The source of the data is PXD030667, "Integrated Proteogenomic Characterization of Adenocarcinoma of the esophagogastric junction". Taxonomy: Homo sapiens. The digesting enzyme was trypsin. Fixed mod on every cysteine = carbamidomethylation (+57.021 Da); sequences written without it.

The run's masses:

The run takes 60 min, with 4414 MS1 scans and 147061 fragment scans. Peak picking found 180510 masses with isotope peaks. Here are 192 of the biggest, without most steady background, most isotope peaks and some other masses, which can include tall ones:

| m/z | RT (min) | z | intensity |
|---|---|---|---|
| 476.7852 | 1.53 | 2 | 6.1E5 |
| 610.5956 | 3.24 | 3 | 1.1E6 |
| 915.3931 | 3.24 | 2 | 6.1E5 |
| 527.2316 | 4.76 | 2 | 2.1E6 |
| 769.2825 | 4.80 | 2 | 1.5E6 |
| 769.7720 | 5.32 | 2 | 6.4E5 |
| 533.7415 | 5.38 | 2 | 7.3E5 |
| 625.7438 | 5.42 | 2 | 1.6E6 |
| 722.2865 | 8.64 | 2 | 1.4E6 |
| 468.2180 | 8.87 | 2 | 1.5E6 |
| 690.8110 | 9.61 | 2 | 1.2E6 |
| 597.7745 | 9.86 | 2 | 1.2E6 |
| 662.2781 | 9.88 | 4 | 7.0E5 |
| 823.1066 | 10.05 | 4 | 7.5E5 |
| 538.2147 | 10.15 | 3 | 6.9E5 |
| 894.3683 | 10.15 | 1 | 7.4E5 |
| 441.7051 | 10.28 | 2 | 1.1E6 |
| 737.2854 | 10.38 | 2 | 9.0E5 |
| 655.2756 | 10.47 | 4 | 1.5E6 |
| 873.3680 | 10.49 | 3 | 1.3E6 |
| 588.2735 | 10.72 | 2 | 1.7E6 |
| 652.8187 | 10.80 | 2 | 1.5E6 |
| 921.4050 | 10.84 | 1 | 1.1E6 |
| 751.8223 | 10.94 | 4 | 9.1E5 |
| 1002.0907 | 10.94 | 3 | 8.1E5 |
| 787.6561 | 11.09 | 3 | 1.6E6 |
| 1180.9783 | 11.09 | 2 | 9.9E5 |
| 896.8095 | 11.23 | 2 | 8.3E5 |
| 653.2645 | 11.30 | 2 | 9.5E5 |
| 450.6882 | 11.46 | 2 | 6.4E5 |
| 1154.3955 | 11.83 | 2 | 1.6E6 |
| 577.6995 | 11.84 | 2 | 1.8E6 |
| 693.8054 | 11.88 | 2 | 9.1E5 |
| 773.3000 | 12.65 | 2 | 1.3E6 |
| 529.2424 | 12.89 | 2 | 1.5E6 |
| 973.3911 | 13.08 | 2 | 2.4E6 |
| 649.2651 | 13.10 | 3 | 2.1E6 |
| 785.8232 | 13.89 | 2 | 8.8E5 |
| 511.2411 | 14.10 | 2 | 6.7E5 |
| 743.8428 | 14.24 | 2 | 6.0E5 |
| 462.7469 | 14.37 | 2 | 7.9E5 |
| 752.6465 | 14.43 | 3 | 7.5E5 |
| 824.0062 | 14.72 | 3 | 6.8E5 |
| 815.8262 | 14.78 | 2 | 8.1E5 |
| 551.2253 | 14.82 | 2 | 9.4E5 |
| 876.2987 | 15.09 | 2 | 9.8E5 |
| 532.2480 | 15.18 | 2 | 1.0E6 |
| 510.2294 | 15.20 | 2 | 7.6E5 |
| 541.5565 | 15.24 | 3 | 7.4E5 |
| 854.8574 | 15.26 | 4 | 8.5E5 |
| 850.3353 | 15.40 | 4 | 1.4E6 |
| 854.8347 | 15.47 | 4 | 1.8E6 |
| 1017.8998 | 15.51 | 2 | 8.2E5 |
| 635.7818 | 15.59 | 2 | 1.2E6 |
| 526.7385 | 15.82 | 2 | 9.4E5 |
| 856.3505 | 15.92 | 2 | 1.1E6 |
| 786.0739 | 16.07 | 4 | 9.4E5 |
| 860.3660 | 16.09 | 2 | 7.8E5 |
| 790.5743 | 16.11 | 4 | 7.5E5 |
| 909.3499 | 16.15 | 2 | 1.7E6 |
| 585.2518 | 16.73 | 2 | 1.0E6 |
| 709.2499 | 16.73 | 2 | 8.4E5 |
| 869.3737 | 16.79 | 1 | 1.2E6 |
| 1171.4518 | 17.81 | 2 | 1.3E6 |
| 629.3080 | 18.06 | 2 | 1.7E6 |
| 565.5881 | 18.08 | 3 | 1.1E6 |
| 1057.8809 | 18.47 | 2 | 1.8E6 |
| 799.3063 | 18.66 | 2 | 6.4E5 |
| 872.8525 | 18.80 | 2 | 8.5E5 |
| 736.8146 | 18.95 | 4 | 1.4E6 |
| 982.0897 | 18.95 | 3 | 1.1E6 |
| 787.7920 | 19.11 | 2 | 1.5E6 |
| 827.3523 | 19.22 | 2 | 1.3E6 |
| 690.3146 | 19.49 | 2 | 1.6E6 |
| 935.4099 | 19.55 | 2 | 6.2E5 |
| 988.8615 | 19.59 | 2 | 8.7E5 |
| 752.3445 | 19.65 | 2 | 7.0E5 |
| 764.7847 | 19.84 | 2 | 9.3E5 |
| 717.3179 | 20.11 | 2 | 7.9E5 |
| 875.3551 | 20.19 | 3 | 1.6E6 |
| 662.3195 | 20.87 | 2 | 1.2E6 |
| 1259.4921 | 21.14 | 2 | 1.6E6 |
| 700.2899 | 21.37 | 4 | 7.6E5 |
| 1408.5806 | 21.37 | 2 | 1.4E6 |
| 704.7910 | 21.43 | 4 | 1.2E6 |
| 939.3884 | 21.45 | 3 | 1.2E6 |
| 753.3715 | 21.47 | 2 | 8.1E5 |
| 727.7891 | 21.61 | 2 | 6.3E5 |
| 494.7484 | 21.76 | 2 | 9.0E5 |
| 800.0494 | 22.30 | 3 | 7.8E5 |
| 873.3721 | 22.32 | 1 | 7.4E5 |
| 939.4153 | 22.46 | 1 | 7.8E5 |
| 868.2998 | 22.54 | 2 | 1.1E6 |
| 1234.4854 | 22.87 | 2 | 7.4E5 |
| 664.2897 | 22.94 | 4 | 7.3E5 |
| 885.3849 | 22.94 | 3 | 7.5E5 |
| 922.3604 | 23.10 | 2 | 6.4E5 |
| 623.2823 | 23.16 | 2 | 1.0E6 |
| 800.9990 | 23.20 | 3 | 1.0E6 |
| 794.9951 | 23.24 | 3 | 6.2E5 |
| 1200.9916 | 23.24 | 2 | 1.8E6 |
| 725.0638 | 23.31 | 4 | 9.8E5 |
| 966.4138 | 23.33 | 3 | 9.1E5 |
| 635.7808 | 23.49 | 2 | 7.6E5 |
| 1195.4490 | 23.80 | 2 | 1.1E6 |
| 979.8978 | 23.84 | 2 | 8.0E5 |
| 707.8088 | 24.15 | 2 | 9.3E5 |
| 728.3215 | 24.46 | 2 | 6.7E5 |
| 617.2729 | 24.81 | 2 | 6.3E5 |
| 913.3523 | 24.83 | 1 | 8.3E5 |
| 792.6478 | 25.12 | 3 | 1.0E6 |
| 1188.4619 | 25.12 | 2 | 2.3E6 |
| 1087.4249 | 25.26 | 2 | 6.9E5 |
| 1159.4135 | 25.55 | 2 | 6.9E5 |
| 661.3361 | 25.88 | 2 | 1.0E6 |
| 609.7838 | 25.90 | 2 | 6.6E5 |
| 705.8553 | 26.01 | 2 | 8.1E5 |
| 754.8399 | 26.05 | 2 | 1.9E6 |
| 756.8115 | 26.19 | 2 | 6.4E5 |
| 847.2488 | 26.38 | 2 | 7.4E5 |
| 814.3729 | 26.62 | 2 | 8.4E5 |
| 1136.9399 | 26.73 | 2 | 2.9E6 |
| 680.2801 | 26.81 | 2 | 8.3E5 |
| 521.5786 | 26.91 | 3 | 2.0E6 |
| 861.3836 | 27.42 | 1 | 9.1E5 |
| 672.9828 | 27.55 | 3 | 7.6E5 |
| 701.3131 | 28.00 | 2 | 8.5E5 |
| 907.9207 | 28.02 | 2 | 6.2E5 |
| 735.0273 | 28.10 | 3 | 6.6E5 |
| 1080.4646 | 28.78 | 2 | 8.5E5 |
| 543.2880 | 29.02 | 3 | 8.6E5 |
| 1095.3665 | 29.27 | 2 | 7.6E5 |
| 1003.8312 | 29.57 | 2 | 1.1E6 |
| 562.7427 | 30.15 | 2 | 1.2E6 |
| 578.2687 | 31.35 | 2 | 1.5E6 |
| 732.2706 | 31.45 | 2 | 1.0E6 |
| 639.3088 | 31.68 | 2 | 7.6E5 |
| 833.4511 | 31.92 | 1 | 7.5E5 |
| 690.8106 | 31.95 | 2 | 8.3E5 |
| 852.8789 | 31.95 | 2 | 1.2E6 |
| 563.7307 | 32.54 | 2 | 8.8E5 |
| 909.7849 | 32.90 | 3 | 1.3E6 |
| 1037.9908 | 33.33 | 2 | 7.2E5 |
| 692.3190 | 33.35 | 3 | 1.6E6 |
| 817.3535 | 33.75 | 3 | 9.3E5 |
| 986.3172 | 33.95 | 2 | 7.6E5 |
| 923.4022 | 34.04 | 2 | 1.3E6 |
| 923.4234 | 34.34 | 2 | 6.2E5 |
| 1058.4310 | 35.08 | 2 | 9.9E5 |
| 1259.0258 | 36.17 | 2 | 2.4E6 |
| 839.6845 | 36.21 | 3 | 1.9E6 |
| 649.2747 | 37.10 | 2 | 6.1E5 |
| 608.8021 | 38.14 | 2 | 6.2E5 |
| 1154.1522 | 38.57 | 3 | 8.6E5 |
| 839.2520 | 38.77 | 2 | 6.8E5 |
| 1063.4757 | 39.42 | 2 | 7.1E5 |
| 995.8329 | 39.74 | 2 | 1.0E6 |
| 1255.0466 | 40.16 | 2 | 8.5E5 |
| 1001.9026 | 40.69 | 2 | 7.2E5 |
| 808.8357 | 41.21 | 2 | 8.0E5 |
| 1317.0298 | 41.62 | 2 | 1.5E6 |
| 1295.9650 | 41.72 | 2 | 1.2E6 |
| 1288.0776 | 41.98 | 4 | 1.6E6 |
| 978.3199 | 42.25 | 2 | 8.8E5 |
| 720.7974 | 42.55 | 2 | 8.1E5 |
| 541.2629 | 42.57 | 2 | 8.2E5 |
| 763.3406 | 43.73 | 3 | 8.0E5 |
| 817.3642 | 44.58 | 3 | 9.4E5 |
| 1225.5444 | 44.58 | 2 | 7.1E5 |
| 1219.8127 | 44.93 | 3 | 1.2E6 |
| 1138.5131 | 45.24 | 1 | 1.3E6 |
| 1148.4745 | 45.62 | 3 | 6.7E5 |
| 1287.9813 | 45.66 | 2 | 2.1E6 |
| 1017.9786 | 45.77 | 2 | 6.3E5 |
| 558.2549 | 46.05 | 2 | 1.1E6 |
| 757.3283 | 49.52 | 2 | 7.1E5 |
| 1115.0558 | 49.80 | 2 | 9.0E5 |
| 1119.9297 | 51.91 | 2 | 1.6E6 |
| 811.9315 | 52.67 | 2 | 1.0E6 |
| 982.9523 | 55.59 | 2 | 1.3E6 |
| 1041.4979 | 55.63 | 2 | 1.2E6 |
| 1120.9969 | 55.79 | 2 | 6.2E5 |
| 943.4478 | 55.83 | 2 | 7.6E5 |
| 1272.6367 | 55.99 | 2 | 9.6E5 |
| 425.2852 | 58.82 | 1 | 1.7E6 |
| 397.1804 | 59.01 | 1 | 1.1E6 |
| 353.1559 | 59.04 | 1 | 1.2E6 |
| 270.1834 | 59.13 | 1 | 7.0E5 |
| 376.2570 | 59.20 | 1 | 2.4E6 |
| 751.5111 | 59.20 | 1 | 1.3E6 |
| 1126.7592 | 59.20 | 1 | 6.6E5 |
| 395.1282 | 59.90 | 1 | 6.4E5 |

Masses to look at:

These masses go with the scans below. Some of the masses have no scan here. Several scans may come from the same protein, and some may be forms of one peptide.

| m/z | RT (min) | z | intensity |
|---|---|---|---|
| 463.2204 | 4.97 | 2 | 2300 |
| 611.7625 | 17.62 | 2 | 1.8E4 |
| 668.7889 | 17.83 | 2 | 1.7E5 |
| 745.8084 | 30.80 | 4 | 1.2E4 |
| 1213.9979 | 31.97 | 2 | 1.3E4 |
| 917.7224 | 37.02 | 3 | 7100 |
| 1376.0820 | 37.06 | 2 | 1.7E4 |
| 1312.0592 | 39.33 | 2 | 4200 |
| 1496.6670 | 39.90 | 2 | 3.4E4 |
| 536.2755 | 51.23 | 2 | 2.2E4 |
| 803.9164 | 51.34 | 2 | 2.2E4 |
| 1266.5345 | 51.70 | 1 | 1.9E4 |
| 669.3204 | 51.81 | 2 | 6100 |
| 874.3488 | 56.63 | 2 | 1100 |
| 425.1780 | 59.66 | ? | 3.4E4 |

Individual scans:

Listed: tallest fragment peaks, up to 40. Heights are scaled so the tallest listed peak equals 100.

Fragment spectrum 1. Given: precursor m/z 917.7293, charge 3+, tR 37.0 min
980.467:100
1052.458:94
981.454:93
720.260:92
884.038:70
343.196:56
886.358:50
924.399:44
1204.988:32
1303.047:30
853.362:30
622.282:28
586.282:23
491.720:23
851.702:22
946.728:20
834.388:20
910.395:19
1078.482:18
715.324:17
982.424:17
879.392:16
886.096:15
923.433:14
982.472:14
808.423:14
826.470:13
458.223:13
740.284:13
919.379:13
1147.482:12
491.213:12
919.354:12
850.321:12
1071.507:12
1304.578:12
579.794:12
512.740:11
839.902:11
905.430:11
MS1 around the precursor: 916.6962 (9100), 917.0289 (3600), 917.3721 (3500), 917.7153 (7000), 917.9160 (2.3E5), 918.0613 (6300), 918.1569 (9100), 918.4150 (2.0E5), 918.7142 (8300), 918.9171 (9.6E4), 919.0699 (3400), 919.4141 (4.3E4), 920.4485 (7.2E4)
Call: SHVEDGDIAGAPASS(ph)PEAPPAEQDPVQ (fair, 70%) or SHVEDGDIAGAPAS(ph)SPEAPPAEQDPVQ (speculative, 20%)
The fragments leave the site open.
Identified fragments (best match): y3 343.196, y4 458.223, b10 2+ 491.213, y5 586.282, y6 715.324, b7 740.284, b8 853.362, b18 2+ 886.358, b9 924.399, y9 980.467, b11 1052.458, b23 2+ 1147.482, b24 2+ 1204.988, b26 2+ 1303.047

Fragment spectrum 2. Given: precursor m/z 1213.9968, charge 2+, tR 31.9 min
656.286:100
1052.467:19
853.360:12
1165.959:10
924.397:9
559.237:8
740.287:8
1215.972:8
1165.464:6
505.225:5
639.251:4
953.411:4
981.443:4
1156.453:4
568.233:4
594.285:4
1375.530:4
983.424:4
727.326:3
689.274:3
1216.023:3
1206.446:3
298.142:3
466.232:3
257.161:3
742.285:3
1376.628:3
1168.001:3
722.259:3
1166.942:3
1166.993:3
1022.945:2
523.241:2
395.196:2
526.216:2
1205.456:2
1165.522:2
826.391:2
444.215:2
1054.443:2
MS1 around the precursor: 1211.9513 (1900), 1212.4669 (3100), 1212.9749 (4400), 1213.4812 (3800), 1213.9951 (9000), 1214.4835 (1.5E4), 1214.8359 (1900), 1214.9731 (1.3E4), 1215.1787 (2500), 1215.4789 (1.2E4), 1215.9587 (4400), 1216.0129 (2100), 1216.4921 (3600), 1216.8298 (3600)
Call: SHVEDGDIAGAPASS(ph)PEAPPAEQD (fair, 70%) or SHVEDGDIAGAPAS(ph)SPEAPPAEQD (speculative, 20%)
The fragments leave the site open.
Identified fragments (best match): int PEA 298.142, y5 559.237, b5 568.233, y6-NH3 639.251, y6 656.286, y7 727.326, b7 740.287, b8 853.360, b9 924.397, y9 953.411, b10 981.443, b20 2+ 983.424, b11 1052.467, y13 1375.530, b15-H3PO4 1376.628

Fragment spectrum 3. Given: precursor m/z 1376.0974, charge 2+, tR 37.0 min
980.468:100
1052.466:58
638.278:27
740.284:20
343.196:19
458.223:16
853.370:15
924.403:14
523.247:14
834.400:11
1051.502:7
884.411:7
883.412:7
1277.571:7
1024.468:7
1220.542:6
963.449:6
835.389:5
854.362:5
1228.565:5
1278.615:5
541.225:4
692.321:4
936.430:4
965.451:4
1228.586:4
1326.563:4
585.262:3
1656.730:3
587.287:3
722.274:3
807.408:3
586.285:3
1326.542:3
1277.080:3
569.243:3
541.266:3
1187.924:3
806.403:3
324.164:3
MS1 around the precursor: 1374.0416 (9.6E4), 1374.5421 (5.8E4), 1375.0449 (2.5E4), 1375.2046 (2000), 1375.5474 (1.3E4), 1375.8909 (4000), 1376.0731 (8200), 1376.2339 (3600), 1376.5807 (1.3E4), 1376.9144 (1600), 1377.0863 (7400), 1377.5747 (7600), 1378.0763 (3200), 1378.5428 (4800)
Call: SHVEDGDIAGAPASS(ph)PEAPPAEQDPVQ (fair, 75%) or SHVEDGDIAGAPAS(ph)SPEAPPAEQDPVQ (speculative, 15%)
The fragments leave the site open.
Identified fragments (best match): b3 324.164, y3 343.196, y4 458.223, int PPAEQ 523.247, int PAEQD 541.225, y5 586.285, int PPAEQD 638.278, b7-H2O 722.274, b7 740.284, b8 853.370, y8 883.412, y8 isotope 884.411, b9 924.403, y9-NH3 963.449, y9 980.468, a11 1024.468, y10 1051.502, b11 1052.466, b13 1220.542

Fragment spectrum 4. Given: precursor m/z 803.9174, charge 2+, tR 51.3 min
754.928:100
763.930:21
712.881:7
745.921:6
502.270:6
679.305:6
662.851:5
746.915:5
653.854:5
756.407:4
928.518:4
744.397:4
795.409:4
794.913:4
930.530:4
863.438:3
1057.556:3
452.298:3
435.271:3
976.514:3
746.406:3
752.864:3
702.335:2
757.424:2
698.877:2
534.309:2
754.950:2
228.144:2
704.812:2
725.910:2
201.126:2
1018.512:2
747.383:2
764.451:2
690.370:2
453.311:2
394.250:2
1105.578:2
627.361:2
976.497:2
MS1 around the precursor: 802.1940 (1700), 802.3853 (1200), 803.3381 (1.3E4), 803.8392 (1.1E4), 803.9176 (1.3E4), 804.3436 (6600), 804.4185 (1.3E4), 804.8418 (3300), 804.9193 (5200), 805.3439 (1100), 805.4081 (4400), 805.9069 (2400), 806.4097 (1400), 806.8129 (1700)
Call: IRS(ph)IEALLEAGQAR (good, 90%)
Identified fragments: y2-H2O 228.144, b4-H3PO4 452.298, y5 502.270, b5 679.305, y7 744.397, y13 2+ 747.383, p-H3PO4 2+ 754.928, p-H2O 2+ 794.913, p-NH3 2+ 795.409, b7 863.438, y9 928.518, b8 976.514, y10 1057.556, b9 1105.578

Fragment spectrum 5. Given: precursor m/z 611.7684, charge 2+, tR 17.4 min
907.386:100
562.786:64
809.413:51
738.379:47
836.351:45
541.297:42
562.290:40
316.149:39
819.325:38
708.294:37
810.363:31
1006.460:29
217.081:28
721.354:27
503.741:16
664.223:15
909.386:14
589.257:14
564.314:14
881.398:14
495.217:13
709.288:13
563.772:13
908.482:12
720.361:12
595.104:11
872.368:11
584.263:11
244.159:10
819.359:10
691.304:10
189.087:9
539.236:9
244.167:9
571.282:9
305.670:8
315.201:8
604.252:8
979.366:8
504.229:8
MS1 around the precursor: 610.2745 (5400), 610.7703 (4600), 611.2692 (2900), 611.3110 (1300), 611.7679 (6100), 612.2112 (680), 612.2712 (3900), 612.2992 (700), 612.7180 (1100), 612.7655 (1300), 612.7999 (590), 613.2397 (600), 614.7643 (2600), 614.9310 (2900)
Call: TDVAQS(ph)PEAPK (firm, 99%)
Identified fragments: a2 189.087, b2 217.081, y2 244.167, y3 315.201, b3 316.149, y9-NH3 2+ 495.217, y5 541.297, p-H3PO4 2+ 562.786, b6-H3PO4 584.263, b6-H2O 664.223, y6 708.294, y7-H3PO4 738.379, y8-H3PO4 809.413, b8-H3PO4 810.363, y7-NH3 819.325, y7 836.351, b9-H3PO4 881.398, y8 907.386, y9-H3PO4 908.482, b9 979.366, y9 1006.460

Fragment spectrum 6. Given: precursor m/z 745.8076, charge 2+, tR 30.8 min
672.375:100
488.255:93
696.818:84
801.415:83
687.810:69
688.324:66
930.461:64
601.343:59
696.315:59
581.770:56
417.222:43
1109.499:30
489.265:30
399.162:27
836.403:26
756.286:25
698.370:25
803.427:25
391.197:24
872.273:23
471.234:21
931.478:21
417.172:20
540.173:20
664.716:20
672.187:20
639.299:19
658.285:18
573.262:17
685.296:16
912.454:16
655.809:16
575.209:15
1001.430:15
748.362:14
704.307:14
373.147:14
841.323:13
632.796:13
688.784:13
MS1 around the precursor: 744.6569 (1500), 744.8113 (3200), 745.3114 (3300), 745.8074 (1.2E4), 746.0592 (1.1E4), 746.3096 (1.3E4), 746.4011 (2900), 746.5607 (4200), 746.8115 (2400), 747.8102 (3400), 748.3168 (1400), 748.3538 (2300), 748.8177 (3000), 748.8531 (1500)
Call: ETS(ph)YEEALANQR (fair, 70%) or ET(ph)SYEEALANQR (speculative, 25%)
The fragments leave the site open.
Identified fragments (best match): y3 417.222, y4-NH3 471.234, y4 488.255, y10-H3PO4 2+ 581.770, y5 601.343, b5-H2O 672.187, y6 672.375, p-H3PO4 2+ 696.818, y7 801.415, b7-H2O 872.273, y8-H2O 912.454, y8 930.461

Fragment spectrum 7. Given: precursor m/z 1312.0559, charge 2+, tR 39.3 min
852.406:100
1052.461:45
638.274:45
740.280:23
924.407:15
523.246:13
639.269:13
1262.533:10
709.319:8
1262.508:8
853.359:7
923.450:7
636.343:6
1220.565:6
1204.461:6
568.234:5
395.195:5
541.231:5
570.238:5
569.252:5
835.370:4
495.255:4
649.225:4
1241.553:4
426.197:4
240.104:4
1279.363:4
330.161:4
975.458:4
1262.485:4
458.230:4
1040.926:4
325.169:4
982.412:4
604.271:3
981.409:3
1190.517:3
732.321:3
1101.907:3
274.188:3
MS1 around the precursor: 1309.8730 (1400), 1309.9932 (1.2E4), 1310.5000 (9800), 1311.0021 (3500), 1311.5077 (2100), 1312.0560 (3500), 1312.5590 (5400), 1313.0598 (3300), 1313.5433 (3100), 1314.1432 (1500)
Call: SHVEDGDIAGAPASS(ph)PEAPPAEQDPV (fair, 75%) or SHVEDGDIAGAPAS(ph)SPEAPPAEQDPV (speculative, 15%)
The fragments leave the site open.
Identified fragments (best match): y3 330.161, int PEAP 395.195, int PAEQ 426.197, y4 458.230, int PPAEQ 523.246, b5 568.234, y5-H2O 569.252, y5-NH3 570.238, int PPAEQD 638.274, int PASS(ph)PE 649.225, b7 740.280, b8-H2O 835.370, y8 852.406, b8 853.359, y9 923.450, b9 924.407, b10 981.409, b10 isotope 982.412, b11 1052.461, b13 1220.565

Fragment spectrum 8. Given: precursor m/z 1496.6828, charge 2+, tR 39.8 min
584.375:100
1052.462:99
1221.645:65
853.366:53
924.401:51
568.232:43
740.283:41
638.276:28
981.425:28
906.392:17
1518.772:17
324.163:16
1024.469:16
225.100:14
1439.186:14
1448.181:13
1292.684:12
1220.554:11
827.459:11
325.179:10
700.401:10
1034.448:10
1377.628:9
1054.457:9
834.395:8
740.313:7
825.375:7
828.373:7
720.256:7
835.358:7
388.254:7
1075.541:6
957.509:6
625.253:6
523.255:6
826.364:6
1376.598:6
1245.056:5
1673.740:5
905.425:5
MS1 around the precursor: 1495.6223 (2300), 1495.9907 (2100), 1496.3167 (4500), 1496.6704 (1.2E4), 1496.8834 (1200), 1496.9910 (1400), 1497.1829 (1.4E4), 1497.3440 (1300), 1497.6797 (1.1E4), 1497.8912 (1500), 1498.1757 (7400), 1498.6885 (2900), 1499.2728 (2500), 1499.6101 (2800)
Call: SHVEDGDIAGAPASS(ph)PEAPPAEQDPVQLK (fair, 75%) or SHVEDGDIAGAPAS(ph)SPEAPPAEQDPVQLK (speculative, 25%)
The fragments leave the site open.
Identified fragments (best match): b2 225.100, b3 324.163, y3 388.254, b5 568.232, y5 584.375, b6 625.253, int PPAEQD 638.276, b7 740.283, a8 825.375, y7 827.459, b8-H2O 835.358, b8 853.366, b9-H2O 906.392, b9 924.401, b10 981.425, a11 1024.469, b11-H2O 1034.448, b11 1052.462, b13 1220.554, y11 1221.645, y12 1292.684, b15-H3PO4 1376.598, y14 1518.772, b18-H3PO4 1673.740

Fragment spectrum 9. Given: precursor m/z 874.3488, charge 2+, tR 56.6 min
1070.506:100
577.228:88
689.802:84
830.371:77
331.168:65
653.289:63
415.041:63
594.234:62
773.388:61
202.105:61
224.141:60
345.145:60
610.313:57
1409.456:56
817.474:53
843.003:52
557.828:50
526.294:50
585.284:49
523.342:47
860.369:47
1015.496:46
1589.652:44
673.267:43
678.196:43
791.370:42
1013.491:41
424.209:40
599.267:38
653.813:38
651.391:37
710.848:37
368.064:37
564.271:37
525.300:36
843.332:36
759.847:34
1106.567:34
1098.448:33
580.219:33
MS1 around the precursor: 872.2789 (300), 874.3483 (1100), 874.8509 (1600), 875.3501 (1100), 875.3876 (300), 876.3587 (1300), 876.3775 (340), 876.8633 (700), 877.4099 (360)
Call: no reliable match

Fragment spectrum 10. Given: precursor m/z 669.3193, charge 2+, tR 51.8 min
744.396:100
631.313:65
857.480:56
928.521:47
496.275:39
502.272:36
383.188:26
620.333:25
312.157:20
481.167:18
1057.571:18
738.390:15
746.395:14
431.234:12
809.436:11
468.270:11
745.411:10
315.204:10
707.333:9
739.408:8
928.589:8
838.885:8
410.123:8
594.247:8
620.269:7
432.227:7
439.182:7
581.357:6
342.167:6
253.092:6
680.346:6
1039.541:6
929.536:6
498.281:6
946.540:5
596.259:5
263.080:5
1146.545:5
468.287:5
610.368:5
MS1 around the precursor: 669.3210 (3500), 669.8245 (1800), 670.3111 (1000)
Against scan 4, this peptide measures about 269.20 Da lighter. Shared peaks include scan 4's y5, y7 and y9. Moved by the same mass: scan 4's b7 to 594.247 (b5 here), b8 to 707.333 (b6 here).
Call: S(ph)IEALLEAGQAR (firm, 99%)
Identified fragments: a2 253.092, b2-H2O 263.080, b3-H3PO4 312.157, b4-H3PO4 383.188, y4 431.234, b4 481.167, b5-H3PO4 496.275, y5 502.272, b5 594.247, p-H3PO4 2+ 620.333, y6 631.313, b6 707.333, y7 744.396, b8-H3PO4 809.436, y8 857.480, y9 928.521, y10-H2O 1039.541

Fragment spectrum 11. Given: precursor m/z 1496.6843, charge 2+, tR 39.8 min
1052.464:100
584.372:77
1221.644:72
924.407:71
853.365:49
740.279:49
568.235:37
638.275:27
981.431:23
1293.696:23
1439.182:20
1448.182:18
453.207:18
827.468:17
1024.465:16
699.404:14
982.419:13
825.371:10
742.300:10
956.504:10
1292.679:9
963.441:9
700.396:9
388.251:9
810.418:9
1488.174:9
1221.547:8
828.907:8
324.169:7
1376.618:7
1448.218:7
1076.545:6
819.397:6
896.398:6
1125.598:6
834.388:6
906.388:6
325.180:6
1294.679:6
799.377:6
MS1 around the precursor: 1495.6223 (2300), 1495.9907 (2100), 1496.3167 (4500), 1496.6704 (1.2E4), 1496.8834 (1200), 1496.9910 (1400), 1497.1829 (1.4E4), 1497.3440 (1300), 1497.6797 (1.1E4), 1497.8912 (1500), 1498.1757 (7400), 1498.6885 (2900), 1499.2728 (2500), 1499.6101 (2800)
Call: SHVEDGDIAGAPASS(ph)PEAPPAEQDPVQLK (tentative, 60%) or SHVEDGDIAGAPAS(ph)SPEAPPAEQDPVQLK (tentative, 40%)
The fragments leave the site open.
Identified fragments (best match): b3 324.169, y3 388.251, b4 453.207, b5 568.235, y5 584.372, int PPAEQD 638.275, y6 699.404, b7 740.279, a8 825.371, y7 827.468, y15-H2O 2+ 834.388, b8 853.365, b9-H2O 906.388, b9 924.407, y8 956.504, b10 981.431, a11 1024.465, b11 1052.464, y11 1221.644, y12 1292.679, b15-H3PO4 1376.618, p-NH3 2+ 1488.174

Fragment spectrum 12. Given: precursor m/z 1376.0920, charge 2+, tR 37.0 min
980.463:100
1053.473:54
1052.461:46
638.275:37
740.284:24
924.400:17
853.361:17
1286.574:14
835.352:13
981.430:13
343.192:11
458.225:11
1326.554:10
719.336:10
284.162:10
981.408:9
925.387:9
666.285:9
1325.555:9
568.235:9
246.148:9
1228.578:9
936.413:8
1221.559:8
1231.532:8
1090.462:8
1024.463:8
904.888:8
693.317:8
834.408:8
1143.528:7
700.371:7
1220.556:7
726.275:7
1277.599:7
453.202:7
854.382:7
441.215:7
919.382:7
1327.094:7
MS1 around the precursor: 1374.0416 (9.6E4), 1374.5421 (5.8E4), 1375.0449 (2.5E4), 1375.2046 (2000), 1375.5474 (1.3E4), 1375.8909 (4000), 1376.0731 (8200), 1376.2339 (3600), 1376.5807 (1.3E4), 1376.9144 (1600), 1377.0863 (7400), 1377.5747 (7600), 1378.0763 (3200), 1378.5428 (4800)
Call: SHVEDGDIAGAPASS(ph)PEAPPAEQDPVQ (fair, 75%) or SHVEDGDIAGAPAS(ph)SPEAPPAEQDPVQ (speculative, 25%)
The fragments leave the site open.
Identified fragments (best match): y2 246.148, y3 343.192, b4 453.202, y4 458.225, b5 568.235, int PPAEQD 638.275, b7 740.284, b8-H2O 835.352, b8 853.361, b9 924.400, y9 980.463, b10 981.430, a11 1024.463, b11 1052.461, b11 isotope 1053.473, b13 1220.556, b13 isotope 1221.559, y12 1277.599, p-H3PO4 2+ 1327.094

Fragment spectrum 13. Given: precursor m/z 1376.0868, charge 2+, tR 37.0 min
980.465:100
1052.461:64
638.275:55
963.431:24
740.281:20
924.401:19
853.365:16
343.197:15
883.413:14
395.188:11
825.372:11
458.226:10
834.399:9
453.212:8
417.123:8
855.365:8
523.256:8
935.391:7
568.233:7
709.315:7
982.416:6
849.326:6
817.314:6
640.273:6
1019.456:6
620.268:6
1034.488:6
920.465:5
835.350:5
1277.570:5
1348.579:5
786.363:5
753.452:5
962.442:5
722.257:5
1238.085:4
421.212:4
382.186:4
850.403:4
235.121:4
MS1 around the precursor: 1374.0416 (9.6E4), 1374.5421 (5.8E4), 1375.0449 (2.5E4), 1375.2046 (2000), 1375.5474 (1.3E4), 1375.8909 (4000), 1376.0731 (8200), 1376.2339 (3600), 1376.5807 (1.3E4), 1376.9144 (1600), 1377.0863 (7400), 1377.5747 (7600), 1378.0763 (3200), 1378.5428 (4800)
Call: SHVEDGDIAGAPASS(ph)PEAPPAEQDPVQ (fair, 70%) or SHVEDGDIAGAPAS(ph)SPEAPPAEQDPVQ (speculative, 15%)
The fragments leave the site open.
Identified fragments (best match): y3 343.197, int PEAP 395.188, int EDGD 417.123, b4 453.212, y4 458.226, b5 568.233, int PPAEQD 638.275, b7 740.281, y7 786.363, a8 825.372, b8-H2O 835.350, b8 853.365, y8 883.413, b9 924.401, y9 980.465, b11 1052.461

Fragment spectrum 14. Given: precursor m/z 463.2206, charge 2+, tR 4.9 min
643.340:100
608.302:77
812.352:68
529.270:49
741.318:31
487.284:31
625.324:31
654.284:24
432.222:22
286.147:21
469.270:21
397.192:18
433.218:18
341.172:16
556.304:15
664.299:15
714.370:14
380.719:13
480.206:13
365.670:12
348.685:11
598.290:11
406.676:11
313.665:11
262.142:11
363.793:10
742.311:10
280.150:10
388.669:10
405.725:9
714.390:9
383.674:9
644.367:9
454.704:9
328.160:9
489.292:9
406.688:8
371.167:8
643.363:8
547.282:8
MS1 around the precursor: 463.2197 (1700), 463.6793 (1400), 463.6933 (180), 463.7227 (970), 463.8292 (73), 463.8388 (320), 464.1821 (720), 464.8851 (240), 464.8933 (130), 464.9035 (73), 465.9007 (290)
Call: LASS(ph)PKDK (firm, 98%)
Identified fragments: y2 262.142, y6 2+ 371.167, y7 2+ 406.676, p-NH3 2+ 454.704, y4-H2O 469.270, y4 487.284, y5-H3PO4 556.304, y6-H3PO4 643.340, y5 654.284, b6 664.299, y7-H3PO4 714.370, y6 741.318, y7 812.352

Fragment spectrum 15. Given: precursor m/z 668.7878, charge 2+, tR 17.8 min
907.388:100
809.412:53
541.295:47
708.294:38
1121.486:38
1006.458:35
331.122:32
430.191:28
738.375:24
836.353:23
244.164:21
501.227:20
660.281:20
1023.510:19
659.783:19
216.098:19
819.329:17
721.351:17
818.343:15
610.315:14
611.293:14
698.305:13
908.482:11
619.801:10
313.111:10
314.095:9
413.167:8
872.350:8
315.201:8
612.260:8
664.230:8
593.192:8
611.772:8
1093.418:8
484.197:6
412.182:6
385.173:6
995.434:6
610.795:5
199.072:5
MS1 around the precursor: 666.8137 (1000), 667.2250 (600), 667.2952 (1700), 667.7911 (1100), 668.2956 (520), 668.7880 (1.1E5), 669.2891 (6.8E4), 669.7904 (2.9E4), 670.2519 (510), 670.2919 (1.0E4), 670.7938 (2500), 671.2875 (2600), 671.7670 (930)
Compared with scan 5, the neutral mass is about 114.04 Da heavier. Recurring here: that scan's y2, y3, y5, y6, y7, y8 and y9. Shifted by that mass: scan 5's b2 to 331.122 (b3 here), b3 to 430.191 (b4 here), b9 to 1093.418 (b10 here).
Call: NTDVAQS(ph)PEAPK (firm, 99%)
Identified fragments: b2-NH3 199.072, b2 216.098, y2 244.164, b3-H2O 313.111, b3-NH3 314.095, y3 315.201, b3 331.122, b4-H2O 412.182, b4-NH3 413.167, b4 430.191, b5-NH3 484.197, b5 501.227, y5 541.295, y6-H3PO4 610.315, y11 2+ 611.772, b6-NH3 612.260, p-H3PO4 2+ 619.801, p-H2O 2+ 659.783, p-NH3 2+ 660.281, b7-H3PO4 698.305, y6 708.294, y7-H3PO4 738.375, y8-H3PO4 809.412, y7-H2O 818.343, y7-NH3 819.329, y7 836.353, y8 907.388, y9-H3PO4 908.482, b10-H3PO4 995.434, y9 1006.458, y10-H3PO4 1023.510, b10 1093.418, y10 1121.486

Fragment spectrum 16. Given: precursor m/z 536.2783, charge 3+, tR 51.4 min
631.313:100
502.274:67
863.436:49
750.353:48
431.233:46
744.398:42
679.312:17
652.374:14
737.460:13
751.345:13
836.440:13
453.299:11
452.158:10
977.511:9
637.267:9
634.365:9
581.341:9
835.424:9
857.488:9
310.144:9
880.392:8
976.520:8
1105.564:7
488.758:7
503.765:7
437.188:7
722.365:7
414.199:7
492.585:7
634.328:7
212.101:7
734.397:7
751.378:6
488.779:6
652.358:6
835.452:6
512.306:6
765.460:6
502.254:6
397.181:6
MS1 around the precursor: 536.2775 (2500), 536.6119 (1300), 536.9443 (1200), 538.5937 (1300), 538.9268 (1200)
Same neutral mass as scan 4, in a different charge state and at about the same time. Recurring here: scan 4's b5, b7, b8, b9, y5 and y7.
Call: IRS(ph)IEALLEAGQAR (firm, 99%)
Identified fragments: y4 431.233, b3 437.188, b8 2+ 488.758, y5 502.274, b5-H3PO4 581.341, y6 631.313, b6-H3PO4 652.374, b5 679.312, y7 744.398, b6 750.353, b7-H3PO4 765.460, y8 857.488, b7 863.436, b8 976.520, b9 1105.564

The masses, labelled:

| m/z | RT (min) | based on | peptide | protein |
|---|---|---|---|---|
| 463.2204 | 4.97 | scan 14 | LASS(ph)PKDK | RRBP1 |
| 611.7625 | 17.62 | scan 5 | TDVAQS(ph)PEAPK | RRBP1 |
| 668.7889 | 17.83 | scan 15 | NTDVAQS(ph)PEAPK | RRBP1 |
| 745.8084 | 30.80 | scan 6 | ETS(ph)YEEALANQR (site uncertain) | RRBP1 |
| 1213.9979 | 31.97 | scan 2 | SHVEDGDIAGAPASS(ph)PEAPPAEQD (site uncertain) | RRBP1 |
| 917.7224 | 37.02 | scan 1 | SHVEDGDIAGAPASS(ph)PEAPPAEQDPVQ (site uncertain) | RRBP1 |
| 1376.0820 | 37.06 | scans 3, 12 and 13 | SHVEDGDIAGAPASS(ph)PEAPPAEQDPVQ (site uncertain) | RRBP1 |
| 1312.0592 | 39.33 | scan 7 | SHVEDGDIAGAPASS(ph)PEAPPAEQDPV (site uncertain) | RRBP1 |
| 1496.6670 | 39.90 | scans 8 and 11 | SHVEDGDIAGAPASS(ph)PEAPPAEQDPVQLK (site uncertain) | RRBP1 |
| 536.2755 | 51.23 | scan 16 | IRS(ph)IEALLEAGQAR | RRBP1 |
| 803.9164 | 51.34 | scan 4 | IRS(ph)IEALLEAGQAR | RRBP1 |
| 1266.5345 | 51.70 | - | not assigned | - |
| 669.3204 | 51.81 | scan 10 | S(ph)IEALLEAGQAR | RRBP1 |
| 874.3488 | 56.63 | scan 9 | not assigned | - |
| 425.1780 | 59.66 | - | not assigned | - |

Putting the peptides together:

- Scans 1, 2, 3, 4, 5, 6, 7, 8, 10, 11, 12, 13, 14, 15 and 16: 10 peptides of Ribosome-binding protein 1 (RRBP1, Q9P2E9). These scans cover residues 35-46, 132-139, 609-620, 957-970 and 1263-1291 of its 1410 residues.